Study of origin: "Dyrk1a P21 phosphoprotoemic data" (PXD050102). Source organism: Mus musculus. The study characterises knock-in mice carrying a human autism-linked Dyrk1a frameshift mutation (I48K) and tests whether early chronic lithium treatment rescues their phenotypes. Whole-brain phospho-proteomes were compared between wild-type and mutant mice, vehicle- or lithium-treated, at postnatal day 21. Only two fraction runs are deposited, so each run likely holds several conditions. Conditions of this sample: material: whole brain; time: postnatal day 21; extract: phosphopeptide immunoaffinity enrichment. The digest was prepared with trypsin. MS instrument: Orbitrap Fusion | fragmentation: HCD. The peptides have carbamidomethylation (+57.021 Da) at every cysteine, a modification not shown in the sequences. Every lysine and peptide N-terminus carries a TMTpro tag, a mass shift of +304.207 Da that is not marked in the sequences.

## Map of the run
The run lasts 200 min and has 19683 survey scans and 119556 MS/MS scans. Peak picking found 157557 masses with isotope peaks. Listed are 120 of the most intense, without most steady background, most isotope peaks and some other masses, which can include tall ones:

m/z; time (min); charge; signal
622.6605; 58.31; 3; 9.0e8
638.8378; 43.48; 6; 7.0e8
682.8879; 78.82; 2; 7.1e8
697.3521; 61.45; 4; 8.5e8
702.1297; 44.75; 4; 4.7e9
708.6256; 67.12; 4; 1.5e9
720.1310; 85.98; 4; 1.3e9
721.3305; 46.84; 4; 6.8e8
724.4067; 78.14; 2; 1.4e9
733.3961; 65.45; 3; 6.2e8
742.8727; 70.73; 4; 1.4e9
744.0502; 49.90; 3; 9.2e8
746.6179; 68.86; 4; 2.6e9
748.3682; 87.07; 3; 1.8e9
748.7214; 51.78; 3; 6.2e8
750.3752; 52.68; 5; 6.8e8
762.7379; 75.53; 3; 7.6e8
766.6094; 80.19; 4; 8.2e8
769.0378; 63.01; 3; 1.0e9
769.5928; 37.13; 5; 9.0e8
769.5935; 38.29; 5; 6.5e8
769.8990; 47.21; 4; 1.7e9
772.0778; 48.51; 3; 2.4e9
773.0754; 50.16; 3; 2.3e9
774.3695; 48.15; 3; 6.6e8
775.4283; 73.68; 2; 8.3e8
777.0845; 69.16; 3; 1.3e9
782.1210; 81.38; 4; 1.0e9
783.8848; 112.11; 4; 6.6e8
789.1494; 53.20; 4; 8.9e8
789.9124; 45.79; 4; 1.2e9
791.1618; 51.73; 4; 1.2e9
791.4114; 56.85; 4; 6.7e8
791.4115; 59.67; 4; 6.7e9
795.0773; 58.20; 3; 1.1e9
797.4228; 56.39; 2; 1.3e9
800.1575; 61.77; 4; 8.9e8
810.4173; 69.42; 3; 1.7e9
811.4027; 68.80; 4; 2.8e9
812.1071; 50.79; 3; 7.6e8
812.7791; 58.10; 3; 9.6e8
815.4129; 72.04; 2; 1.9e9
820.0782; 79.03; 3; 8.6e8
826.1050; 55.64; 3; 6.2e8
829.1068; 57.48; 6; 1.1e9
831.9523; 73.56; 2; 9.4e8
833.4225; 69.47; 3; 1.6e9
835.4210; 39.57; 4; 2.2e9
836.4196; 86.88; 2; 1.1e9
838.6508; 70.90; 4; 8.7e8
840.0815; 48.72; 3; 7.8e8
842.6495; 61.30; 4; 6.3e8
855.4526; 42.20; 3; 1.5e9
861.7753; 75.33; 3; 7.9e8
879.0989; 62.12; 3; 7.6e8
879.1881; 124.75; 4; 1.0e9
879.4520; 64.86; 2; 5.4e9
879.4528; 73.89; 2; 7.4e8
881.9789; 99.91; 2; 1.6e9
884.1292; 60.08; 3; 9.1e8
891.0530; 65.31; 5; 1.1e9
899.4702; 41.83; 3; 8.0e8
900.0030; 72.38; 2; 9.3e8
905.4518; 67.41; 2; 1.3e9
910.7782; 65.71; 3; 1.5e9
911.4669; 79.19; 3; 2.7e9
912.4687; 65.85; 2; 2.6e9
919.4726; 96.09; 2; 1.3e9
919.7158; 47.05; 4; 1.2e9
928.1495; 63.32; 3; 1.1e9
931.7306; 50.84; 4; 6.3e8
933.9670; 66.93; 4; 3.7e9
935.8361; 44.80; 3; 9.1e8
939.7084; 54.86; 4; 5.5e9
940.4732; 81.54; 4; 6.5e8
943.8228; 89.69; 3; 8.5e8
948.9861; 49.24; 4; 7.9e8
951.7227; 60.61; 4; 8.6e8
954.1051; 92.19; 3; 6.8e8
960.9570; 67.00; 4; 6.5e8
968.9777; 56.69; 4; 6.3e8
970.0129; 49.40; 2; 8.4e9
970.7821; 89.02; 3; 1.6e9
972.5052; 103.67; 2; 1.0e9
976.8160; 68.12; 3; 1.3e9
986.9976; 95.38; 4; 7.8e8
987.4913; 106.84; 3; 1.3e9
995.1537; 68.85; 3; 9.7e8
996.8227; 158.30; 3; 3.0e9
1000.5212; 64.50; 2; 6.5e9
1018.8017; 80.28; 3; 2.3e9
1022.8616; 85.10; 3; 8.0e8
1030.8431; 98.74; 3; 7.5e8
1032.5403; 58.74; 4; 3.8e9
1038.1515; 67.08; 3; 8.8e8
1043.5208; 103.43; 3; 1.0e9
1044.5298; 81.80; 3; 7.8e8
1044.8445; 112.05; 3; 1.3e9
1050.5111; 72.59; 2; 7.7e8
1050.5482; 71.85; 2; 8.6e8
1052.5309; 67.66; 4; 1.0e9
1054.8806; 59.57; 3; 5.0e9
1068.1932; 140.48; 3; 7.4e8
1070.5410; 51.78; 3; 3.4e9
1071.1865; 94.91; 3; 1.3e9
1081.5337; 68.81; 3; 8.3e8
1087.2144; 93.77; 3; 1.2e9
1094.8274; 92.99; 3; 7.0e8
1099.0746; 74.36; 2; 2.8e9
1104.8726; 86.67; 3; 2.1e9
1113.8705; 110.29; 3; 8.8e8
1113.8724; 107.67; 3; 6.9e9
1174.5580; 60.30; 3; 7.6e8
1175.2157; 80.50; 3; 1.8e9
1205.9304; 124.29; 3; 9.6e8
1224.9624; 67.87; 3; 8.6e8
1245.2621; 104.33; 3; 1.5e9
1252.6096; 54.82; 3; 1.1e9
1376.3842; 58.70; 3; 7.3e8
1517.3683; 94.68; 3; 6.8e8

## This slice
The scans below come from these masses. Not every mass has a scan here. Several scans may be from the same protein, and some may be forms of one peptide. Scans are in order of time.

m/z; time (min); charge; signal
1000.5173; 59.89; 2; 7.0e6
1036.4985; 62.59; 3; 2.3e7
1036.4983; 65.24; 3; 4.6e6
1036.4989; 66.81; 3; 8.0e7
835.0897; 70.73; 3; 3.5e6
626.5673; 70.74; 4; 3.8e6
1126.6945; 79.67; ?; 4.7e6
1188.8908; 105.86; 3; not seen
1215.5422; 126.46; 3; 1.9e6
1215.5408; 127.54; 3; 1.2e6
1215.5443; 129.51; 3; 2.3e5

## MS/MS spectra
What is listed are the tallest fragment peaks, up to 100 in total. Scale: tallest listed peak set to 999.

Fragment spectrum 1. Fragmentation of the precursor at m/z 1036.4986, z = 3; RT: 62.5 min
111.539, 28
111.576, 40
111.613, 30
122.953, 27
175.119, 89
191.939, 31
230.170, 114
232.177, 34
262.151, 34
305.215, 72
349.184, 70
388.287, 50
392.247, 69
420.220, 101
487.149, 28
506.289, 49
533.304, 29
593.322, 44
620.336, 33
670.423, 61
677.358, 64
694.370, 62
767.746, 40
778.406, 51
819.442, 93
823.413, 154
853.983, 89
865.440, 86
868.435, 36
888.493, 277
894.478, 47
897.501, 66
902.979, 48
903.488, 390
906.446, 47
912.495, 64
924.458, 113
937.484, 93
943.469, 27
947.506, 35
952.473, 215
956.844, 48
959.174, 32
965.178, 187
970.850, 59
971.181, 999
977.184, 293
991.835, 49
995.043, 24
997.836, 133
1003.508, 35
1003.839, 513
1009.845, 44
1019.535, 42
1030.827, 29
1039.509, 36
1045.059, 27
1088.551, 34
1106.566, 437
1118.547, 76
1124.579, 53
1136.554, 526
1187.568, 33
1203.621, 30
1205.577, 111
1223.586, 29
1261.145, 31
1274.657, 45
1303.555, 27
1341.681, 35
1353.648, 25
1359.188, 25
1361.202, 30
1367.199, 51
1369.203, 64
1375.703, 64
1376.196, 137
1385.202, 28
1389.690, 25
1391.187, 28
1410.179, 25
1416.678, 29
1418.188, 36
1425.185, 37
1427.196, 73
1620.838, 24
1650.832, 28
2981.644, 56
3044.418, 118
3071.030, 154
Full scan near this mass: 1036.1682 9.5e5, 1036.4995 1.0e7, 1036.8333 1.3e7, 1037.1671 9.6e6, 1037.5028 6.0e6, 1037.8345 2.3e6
Peak assignments: {"175.119": "y1", "262.151": "y2", "349.184": "y3", "420.220": "y4", "533.304": "y5", "620.336": "y6", "677.358": "y7", "778.406": "y8", "865.440": "y9", "952.473": "y10", "1039.509": "y11", "1136.554": "y12", "1303.555": "y13", "868.435": "y14(2+)", "392.247": "b1", "506.289": "b2", "593.322": "b3", "694.370": "b4", "823.413": "b5", "924.458": "b6", "902.979": "b11(2+)", "1118.547": "y12-18", "1205.577": "y13-98", "819.442": "y14-98(2+)", "903.488": "y16-98(2+)", "943.469": "y16-18(2+)", "906.446": "b6-18", "1019.535": "b7-18", "1106.566": "b8-98", "1203.621": "b9-98", "1274.657": "b10-98", "853.983": "b11-98(2+)", "937.484": "b12-98(2+)", "1418.188": "b23-98(2+)", "1003.839": "p-98(3+)", "1030.827": "p-17(3+)", "305.215": "tag ion"}
Proposed peptides: {"SNSTETLS[Phospho]PAKS[Phospho]PSSSTGSIASSR": "almost certain, 98%"}
From: Disintegrin and metalloproteinase domain-containing protein 22 (Adam22, Q9R1V6)

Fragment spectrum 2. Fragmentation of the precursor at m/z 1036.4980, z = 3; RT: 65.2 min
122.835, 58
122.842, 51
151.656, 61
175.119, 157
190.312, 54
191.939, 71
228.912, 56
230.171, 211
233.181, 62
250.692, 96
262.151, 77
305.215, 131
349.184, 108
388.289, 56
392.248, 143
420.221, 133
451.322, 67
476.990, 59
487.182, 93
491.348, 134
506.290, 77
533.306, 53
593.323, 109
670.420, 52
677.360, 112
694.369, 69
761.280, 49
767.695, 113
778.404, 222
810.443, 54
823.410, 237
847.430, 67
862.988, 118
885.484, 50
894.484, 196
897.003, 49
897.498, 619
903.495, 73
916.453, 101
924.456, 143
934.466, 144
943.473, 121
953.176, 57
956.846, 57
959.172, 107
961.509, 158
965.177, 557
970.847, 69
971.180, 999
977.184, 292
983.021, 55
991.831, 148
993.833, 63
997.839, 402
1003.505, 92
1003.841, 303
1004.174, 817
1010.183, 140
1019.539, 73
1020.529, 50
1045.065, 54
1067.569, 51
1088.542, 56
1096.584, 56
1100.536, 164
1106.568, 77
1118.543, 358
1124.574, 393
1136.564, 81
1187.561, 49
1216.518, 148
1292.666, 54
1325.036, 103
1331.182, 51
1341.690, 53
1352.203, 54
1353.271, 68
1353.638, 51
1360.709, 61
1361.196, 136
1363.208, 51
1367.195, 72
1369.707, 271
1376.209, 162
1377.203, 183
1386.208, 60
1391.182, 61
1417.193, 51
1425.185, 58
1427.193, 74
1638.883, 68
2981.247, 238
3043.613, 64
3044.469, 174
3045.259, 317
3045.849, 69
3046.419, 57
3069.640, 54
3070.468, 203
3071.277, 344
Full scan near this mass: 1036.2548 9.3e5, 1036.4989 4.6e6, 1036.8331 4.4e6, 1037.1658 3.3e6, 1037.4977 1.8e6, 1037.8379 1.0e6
The same precursor as scan 1, but 3 min later. A modification may sit on another residue here, which would move the fragments between the two sites. The peaks in common include scan 1's b6, y1, y2, y3, y4, y5, y7 and y8.
Peak assignments: {"175.119": "y1", "262.151": "y2", "349.184": "y3", "420.221": "y4", "533.306": "y5", "677.360": "y7", "778.404": "y8", "1216.518": "y12", "392.248": "b1", "506.290": "b2", "593.323": "b3", "694.369": "b4", "823.410": "b5", "924.456": "b6", "1124.574": "b8", "1292.666": "b10", "862.988": "b11(2+)", "847.430": "y9-98", "934.466": "y10-98", "1118.543": "y12-98", "943.473": "y16-98(2+)", "1019.539": "b7-18", "1106.568": "b8-18", "897.498": "b12-98(2+)", "1096.584": "a8", "1003.841": "p-98(3+)", "305.215": "tag ion", "1004.174": "p-98(3+) iso1"}
Proposed peptides: {"SNSTETLSPAKS[Phospho]PSSS[Phospho]TGSIASSR": "more likely than not, 80%", "SNSTETLSPAKS[Phospho]PSS[Phospho]STGSIASSR": "less likely, 15%"}
From: Disintegrin and metalloproteinase domain-containing protein 22 (Adam22, Q9R1V6)

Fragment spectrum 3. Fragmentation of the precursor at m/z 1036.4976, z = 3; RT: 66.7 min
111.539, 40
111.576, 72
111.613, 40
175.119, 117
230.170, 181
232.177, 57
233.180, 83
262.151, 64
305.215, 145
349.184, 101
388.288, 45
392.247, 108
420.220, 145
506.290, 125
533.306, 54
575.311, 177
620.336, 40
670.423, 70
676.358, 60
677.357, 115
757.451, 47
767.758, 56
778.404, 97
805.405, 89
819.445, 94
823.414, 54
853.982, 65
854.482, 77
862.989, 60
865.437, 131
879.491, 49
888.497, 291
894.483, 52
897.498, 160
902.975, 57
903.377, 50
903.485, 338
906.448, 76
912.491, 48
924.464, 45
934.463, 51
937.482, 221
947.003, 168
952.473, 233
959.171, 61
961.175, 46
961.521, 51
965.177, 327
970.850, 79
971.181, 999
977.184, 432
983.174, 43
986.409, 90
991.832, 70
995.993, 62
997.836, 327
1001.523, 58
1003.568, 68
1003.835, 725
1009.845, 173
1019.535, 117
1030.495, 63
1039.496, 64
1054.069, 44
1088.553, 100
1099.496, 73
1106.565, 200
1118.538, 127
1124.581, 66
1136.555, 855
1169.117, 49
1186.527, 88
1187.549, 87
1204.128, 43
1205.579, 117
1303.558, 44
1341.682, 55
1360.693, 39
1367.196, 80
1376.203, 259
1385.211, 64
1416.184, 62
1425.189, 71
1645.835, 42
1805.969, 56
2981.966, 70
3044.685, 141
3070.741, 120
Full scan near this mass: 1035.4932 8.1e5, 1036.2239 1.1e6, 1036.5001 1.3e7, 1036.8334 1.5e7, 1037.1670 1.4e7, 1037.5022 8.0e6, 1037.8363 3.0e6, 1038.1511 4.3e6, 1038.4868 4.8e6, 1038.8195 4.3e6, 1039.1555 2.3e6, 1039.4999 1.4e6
Same precursor as scan 1, but 4 min later. A modification may sit on another residue here, which would move the fragments between the two sites. The peaks in common include that scan's y6, y7, y8, y9, y10, y11, y12 and y13.
Peak assignments: {"175.119": "y1", "262.151": "y2", "349.184": "y3", "420.220": "y4", "533.306": "y5", "620.336": "y6", "677.357": "y7", "778.404": "y8", "865.437": "y9", "952.473": "y10", "1039.496": "y11", "1136.555": "y12", "1303.558": "y13", "995.993": "y17(2+)", "392.247": "b1", "506.290": "b2", "903.377": "b5", "902.975": "b11(2+)", "934.463": "y10-18", "1118.538": "y12-18", "1205.579": "y13-98", "819.445": "y14-98(2+)", "1805.969": "y16-98", "903.485": "y16-98(2+)", "947.003": "y17-98(2+)", "1054.069": "y19-98(2+)", "1169.117": "y21-98(2+)", "575.311": "b3-98", "676.358": "b4-98", "805.405": "b5-98", "906.448": "b6-98", "986.409": "b6-18", "1019.535": "b7-98", "1099.496": "b7-18", "1106.565": "b8-98", "1186.527": "b8-18", "853.982": "b11-98(2+)", "937.482": "b12-98(2+)", "1003.835": "p-98(3+)", "1030.495": "p-18(3+)", "305.215": "tag ion", "854.482": "b11-98(2+) iso1"}
Proposed peptides: {"SNS[Phospho]TETLSPAKS[Phospho]PSSSTGSIASSR": "highly likely, 95%"}
From: Disintegrin and metalloproteinase domain-containing protein 22 (Adam22, Q9R1V6)

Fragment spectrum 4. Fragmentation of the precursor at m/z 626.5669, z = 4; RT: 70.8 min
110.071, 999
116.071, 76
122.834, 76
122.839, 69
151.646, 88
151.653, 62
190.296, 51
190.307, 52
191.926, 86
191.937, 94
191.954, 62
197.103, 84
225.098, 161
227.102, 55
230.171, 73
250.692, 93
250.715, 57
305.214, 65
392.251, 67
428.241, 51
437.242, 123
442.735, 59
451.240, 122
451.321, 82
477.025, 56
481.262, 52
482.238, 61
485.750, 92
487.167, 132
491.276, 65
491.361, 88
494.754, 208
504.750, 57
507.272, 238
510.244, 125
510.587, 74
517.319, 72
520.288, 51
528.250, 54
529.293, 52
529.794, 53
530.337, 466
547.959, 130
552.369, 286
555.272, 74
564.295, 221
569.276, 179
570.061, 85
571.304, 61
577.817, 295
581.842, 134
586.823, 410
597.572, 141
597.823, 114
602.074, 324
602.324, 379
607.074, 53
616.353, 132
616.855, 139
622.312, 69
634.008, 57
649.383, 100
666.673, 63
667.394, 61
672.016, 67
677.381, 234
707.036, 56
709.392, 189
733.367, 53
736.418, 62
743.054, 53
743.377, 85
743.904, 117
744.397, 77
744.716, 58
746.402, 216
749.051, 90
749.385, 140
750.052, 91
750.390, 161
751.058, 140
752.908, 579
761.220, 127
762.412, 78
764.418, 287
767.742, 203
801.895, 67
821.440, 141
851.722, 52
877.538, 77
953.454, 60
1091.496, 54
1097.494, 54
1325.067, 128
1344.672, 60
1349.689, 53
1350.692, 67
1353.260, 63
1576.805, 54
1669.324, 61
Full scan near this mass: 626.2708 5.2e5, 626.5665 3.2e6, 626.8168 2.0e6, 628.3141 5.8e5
Peak assignments: {"451.321": "y1", "552.369": "y2", "667.394": "y3", "877.538": "y5", "517.319": "y6(2+)", "581.842": "y7(2+)", "801.895": "y10(2+)", "392.251": "b1", "507.272": "b2", "564.295": "b3", "677.381": "b4", "764.418": "b5", "451.240": "b6(2+)", "649.383": "y3-18", "616.353": "y8-18(2+)", "616.855": "y8-17(2+)", "709.392": "y9-18(2+)", "752.908": "y10-98(2+)", "821.440": "y11-98(2+)", "746.402": "b5-18", "485.750": "b7-98(2+)", "736.418": "a5", "602.074": "p-98(4+)", "622.312": "p-17(4+)", "110.071": "imm(H)", "305.214": "tag ion", "602.324": "p-98(4+) iso1"}
Proposed peptides: {"SN[Deamidated]GLSHS[Phospho]WSERIPDTK": "highly likely, 85%", "anything else": "less likely, 15%"}
From: Disintegrin and metalloproteinase domain-containing protein 22 (Adam22, Q9R1V6)

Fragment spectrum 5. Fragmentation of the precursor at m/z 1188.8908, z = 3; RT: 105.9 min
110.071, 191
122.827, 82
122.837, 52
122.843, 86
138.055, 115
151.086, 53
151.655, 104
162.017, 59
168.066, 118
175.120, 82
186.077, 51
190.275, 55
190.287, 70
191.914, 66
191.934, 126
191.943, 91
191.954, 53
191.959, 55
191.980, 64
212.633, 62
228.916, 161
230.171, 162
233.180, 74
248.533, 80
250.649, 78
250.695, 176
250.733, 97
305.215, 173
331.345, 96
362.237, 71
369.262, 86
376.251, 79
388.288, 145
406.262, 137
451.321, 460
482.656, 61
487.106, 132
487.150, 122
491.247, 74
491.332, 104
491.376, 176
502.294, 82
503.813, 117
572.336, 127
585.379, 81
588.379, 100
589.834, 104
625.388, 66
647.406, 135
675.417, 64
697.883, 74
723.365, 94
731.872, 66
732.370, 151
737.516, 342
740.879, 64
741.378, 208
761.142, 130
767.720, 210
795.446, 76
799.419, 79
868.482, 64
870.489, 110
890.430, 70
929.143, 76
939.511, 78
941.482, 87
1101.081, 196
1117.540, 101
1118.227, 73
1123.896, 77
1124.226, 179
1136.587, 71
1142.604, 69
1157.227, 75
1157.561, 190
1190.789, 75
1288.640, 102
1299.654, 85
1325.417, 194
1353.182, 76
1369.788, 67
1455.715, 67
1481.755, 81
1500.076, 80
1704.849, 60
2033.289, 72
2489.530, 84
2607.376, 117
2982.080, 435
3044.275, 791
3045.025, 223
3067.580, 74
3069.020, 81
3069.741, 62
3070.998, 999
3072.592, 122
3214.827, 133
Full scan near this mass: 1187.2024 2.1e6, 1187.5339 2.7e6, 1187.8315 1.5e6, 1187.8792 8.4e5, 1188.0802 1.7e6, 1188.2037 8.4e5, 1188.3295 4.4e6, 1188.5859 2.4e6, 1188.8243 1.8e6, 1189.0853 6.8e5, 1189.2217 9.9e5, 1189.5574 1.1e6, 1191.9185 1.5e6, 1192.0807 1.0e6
Peak assignments: {"451.321": "y1", "625.388": "y3", "870.489": "y6", "740.879": "y13(2+)", "737.516": "b1", "369.262": "b1(2+)", "503.813": "b4(2+)", "589.834": "b6(2+)", "731.872": "y13-18(2+)", "732.370": "y13-17(2+)", "697.883": "b8-98(2+)", "305.215": "tag ion"}
Proposed peptides: {"KPGDGDS[Phospho]FYS[Phospho]DFPPGGSTNSASSSK": "less likely, 35%", "KPGDGDS[Phospho]FY[Phospho]SDFPPGGSTNSASSSK": "less likely, 30%", "KPGDGDS[Phospho]FYSDFPPGGS[Phospho]TNSASSSK": "less likely, 10%", "anything else": "less likely, 25%"}
From: Disintegrin and metalloproteinase domain-containing protein 22 (Adam22, Q9R1V6), if the peptide is right

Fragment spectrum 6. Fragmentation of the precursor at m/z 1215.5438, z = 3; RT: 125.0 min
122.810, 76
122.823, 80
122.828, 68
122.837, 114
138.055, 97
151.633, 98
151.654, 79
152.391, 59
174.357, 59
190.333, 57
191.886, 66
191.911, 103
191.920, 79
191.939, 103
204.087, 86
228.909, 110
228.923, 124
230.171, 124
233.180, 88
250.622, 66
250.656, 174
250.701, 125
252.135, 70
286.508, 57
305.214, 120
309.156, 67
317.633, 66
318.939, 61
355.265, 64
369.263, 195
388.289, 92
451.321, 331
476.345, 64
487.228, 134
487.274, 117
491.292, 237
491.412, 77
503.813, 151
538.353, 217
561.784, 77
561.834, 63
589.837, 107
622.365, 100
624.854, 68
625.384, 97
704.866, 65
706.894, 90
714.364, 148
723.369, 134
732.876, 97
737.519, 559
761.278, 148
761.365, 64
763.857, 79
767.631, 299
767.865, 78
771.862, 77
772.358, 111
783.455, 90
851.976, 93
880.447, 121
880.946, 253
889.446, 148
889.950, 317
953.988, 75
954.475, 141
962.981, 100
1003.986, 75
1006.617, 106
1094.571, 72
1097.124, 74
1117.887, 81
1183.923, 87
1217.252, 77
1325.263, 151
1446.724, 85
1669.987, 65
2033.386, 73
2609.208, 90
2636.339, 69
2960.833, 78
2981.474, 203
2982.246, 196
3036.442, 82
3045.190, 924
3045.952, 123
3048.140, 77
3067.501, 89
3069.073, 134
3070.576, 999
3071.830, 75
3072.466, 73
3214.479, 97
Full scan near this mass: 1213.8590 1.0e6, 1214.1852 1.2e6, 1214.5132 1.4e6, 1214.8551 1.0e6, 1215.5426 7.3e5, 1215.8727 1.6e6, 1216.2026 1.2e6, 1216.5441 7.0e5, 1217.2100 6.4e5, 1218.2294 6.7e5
Peak assignments: {"451.321": "y1", "538.353": "y2", "625.384": "y3", "783.455": "y5", "737.519": "b1", "369.263": "b1(2+)", "1006.617": "b4", "503.813": "b4(2+)", "589.837": "b6(2+)", "706.894": "b8(2+)", "771.862": "y13-98(2+)", "880.447": "b11-98(2+)", "305.214": "tag ion", "772.358": "y13-98(2+) iso1", "880.946": "b11-98(2+) iso1"}
Proposed peptides: {"KPGDGDSFYS[Phospho]DFPPGGS[Phospho]TNS[Phospho]ASSSK": "less likely, 30%", "KPGDGDSFYS[Phospho]DFPPGGS[Phospho]T[Phospho]NSASSSK": "less likely, 20%", "KPGDGDSFYS[Phospho]DFPPGGST[Phospho]NS[Phospho]ASSSK": "less likely, 20%", "KPGDGDSFYSDFPPGGS[Phospho]T[Phospho]NS[Phospho]ASSSK": "less likely, 5%", "anything else": "less likely, 25%"}
From: Disintegrin and metalloproteinase domain-containing protein 22 (Adam22, Q9R1V6), if the peptide is right

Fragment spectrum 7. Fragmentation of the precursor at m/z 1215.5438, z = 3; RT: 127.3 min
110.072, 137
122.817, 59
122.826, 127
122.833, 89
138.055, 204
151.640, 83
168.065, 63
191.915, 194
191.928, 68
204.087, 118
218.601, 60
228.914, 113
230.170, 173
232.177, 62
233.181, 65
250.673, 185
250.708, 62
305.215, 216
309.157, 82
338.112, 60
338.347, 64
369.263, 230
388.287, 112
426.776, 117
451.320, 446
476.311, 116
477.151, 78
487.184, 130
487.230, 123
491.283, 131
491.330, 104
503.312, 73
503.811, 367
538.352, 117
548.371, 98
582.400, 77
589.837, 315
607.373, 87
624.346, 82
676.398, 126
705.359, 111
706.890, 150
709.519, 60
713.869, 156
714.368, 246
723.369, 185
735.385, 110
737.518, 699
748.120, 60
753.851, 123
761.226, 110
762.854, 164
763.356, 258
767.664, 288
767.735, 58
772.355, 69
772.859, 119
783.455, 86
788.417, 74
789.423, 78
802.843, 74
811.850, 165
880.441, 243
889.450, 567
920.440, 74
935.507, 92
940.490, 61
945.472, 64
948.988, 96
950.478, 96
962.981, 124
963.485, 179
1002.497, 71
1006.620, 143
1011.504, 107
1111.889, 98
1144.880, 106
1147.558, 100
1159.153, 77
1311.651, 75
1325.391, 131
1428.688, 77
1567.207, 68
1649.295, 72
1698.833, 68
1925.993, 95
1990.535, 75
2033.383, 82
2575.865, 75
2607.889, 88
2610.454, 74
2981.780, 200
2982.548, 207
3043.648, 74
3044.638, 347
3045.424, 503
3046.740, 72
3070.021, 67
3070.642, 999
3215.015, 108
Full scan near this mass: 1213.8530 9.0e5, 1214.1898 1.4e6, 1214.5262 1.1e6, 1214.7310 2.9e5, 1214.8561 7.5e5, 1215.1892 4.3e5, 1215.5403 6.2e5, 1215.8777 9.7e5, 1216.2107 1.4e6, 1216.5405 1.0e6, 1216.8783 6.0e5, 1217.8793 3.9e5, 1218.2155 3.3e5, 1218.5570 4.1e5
Peak assignments: -
Proposed peptides: no confident match

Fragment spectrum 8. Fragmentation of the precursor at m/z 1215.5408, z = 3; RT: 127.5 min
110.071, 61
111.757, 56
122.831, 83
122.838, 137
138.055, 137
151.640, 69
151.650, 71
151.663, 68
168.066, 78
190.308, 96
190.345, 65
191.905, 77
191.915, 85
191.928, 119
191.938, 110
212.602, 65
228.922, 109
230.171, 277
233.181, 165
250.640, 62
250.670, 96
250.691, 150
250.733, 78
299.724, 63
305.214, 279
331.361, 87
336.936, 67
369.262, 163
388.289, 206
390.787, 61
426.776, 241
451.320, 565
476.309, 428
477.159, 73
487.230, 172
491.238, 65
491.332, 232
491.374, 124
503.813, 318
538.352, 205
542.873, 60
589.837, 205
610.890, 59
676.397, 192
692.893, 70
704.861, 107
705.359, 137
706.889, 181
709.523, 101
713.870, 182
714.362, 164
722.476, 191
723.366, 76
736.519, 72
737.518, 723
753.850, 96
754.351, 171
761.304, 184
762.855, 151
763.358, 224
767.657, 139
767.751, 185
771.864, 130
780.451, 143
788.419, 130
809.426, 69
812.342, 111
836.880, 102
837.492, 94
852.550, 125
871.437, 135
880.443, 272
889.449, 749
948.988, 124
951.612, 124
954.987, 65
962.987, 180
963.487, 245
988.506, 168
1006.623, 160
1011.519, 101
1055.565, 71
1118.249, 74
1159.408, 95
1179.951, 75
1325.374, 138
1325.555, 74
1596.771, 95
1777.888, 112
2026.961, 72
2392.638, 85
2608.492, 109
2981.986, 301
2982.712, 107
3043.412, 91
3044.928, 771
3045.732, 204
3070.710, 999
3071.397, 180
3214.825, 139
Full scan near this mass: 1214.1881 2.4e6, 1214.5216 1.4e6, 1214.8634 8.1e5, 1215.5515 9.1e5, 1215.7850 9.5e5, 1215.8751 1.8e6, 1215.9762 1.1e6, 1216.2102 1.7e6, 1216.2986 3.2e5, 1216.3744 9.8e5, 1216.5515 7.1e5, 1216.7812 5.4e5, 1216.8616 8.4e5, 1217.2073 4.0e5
Peak assignments: {"451.320": "y1", "538.352": "y2", "705.359": "y3", "737.518": "b1", "369.262": "b1(2+)", "1006.623": "b4", "503.813": "b4(2+)", "589.837": "b6(2+)", "706.889": "b8(2+)", "788.419": "b9(2+)", "1777.888": "b11", "889.449": "b11(2+)", "962.987": "b12(2+)", "1011.519": "b13(2+)", "880.443": "b11-18(2+)", "709.523": "a1", "305.214": "tag ion", "963.487": "b12(2+) iso1"}
Proposed peptides: {"KPGDGDSFYSDFPPGGSTNS[Phospho]AS[Phospho]S[Phospho]SK": "about even, 45%", "KPGDGDSFYSDFPPGGS[Phospho]TNSAS[Phospho]S[Phospho]SK": "less likely, 15%", "KPGDGDSFYSDFPPGGST[Phospho]NSAS[Phospho]S[Phospho]SK": "less likely, 10%", "KPGDGDSFYSDFPPGGS[Phospho]TNS[Phospho]ASS[Phospho]SK": "less likely, 5%", "anything else": "less likely, 25%"}
From: Disintegrin and metalloproteinase domain-containing protein 22 (Adam22, Q9R1V6), if the peptide is right

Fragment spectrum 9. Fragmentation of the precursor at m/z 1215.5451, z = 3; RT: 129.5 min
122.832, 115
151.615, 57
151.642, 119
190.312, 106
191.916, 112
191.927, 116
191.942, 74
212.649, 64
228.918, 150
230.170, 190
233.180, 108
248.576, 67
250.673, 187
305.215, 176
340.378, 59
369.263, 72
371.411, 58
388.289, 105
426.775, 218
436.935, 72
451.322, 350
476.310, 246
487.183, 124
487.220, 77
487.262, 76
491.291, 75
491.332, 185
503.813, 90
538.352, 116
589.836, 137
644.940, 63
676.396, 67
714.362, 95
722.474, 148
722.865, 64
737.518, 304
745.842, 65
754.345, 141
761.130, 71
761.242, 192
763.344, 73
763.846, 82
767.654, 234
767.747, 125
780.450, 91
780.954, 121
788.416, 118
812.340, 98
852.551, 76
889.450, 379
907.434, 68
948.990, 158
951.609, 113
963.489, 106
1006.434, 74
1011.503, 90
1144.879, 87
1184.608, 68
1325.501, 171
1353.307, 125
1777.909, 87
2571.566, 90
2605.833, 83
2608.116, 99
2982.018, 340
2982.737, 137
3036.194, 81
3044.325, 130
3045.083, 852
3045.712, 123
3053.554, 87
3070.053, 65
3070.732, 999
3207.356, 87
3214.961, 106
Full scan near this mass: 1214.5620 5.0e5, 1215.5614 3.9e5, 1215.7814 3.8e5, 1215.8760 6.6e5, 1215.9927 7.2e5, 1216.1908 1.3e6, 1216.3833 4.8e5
Peak assignments: {"451.322": "y1", "538.352": "y2", "737.518": "b1", "369.263": "b1(2+)", "503.813": "b4(2+)", "589.836": "b6(2+)", "788.416": "b9(2+)", "1777.909": "b11", "889.450": "b11(2+)", "1011.503": "b13(2+)", "305.215": "tag ion"}
Proposed peptides: {"KPGDGDSFYSDFPPGGSTNS[Phospho]AS[Phospho]S[Phospho]SK": "less likely, 15%", "KPGDGDSFYSDFPPGGS[Phospho]TNS[Phospho]AS[Phospho]SSK": "less likely, 10%", "KPGDGDSFYSDFPPGGS[Phospho]T[Phospho]NS[Phospho]ASSSK": "less likely, 10%", "KPGDGDSFYSDFPPGGS[Phospho]TNS[Phospho]ASS[Phospho]SK": "less likely, 10%", "anything else": "about even, 55%"}
From: Disintegrin and metalloproteinase domain-containing protein 22 (Adam22, Q9R1V6), if the peptide is right

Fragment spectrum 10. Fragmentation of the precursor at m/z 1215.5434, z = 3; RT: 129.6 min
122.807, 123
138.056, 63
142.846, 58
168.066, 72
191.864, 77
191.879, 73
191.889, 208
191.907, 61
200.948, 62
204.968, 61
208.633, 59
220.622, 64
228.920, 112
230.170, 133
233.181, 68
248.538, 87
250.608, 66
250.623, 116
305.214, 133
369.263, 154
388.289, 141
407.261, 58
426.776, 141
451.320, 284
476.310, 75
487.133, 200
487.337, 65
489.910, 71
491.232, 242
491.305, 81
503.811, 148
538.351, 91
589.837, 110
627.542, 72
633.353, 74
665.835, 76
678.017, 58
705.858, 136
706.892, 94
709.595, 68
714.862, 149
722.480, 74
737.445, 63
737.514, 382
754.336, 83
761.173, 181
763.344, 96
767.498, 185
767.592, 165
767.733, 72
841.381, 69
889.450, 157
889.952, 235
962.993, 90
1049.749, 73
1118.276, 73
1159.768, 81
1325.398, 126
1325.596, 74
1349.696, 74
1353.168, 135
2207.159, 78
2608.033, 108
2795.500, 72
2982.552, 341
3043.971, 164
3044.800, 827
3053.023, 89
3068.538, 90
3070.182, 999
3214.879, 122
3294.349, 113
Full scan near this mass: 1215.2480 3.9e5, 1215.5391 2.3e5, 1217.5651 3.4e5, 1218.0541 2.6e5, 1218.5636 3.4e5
Peak assignments: {"451.320": "y1", "538.351": "y2", "737.514": "b1", "369.263": "b1(2+)", "503.811": "b4(2+)", "589.837": "b6(2+)", "633.353": "b7(2+)", "706.892": "b8(2+)", "889.450": "b11(2+)", "962.993": "b12(2+)", "305.214": "tag ion", "889.952": "b11(2+) iso1"}
Proposed peptides: {"KPGDGDSFYSDFPPGGSTNS[Phospho]AS[Phospho]S[Phospho]SK": "less likely, 20%", "KPGDGDSFYSDFPPGGS[Phospho]TNS[Phospho]ASS[Phospho]SK": "less likely, 10%", "KPGDGDSFYSDFPPGGS[Phospho]TNS[Phospho]AS[Phospho]SSK": "less likely, 10%", "KPGDGDSFYSDFPPGGS[Phospho]TNSAS[Phospho]S[Phospho]SK": "less likely, 10%", "anything else": "about even, 50%"}
From: Disintegrin and metalloproteinase domain-containing protein 22 (Adam22, Q9R1V6), if the peptide is right

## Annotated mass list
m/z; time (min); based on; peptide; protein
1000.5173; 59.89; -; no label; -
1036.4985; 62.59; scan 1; SNSTETLS[Phospho]PAKS[Phospho]PSSSTGSIASSR; Adam22
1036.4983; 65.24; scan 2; SNSTETLSPAKS[Phospho]PSSS[Phospho]TGSIASSR (site uncertain); Adam22
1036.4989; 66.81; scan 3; SNS[Phospho]TETLSPAKS[Phospho]PSSSTGSIASSR; Adam22
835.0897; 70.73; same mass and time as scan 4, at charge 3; SN[Deamidated]GLSHS[Phospho]WSERIPDTK; Adam22
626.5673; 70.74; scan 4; SN[Deamidated]GLSHS[Phospho]WSERIPDTK; Adam22
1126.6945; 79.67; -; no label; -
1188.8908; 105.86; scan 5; KPGDGDS[Phospho]FYS[Phospho]DFPPGGSTNSASSSK (only a guess); Adam22, if the peptide is right
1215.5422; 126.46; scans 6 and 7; KPGDGDSFYS[Phospho]DFPPGGS[Phospho]TNS[Phospho]ASSSK (only a guess); Adam22, if the peptide is right
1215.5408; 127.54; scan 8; KPGDGDSFYSDFPPGGSTNS[Phospho]AS[Phospho]S[Phospho]SK (only a guess); Adam22, if the peptide is right
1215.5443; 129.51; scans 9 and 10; KPGDGDSFYSDFPPGGSTNS[Phospho]AS[Phospho]S[Phospho]SK (only a guess); Adam22, if the peptide is right

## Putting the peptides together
- Scans 1, 2, 3 and 4: 2 peptides of Disintegrin and metalloproteinase domain-containing protein 22 (Adam22, Q9R1V6). These scans cover residues 802-817 and 853-876 of its 904 residues. Scans 5, 6, 8, 9 and 10 may belong here too.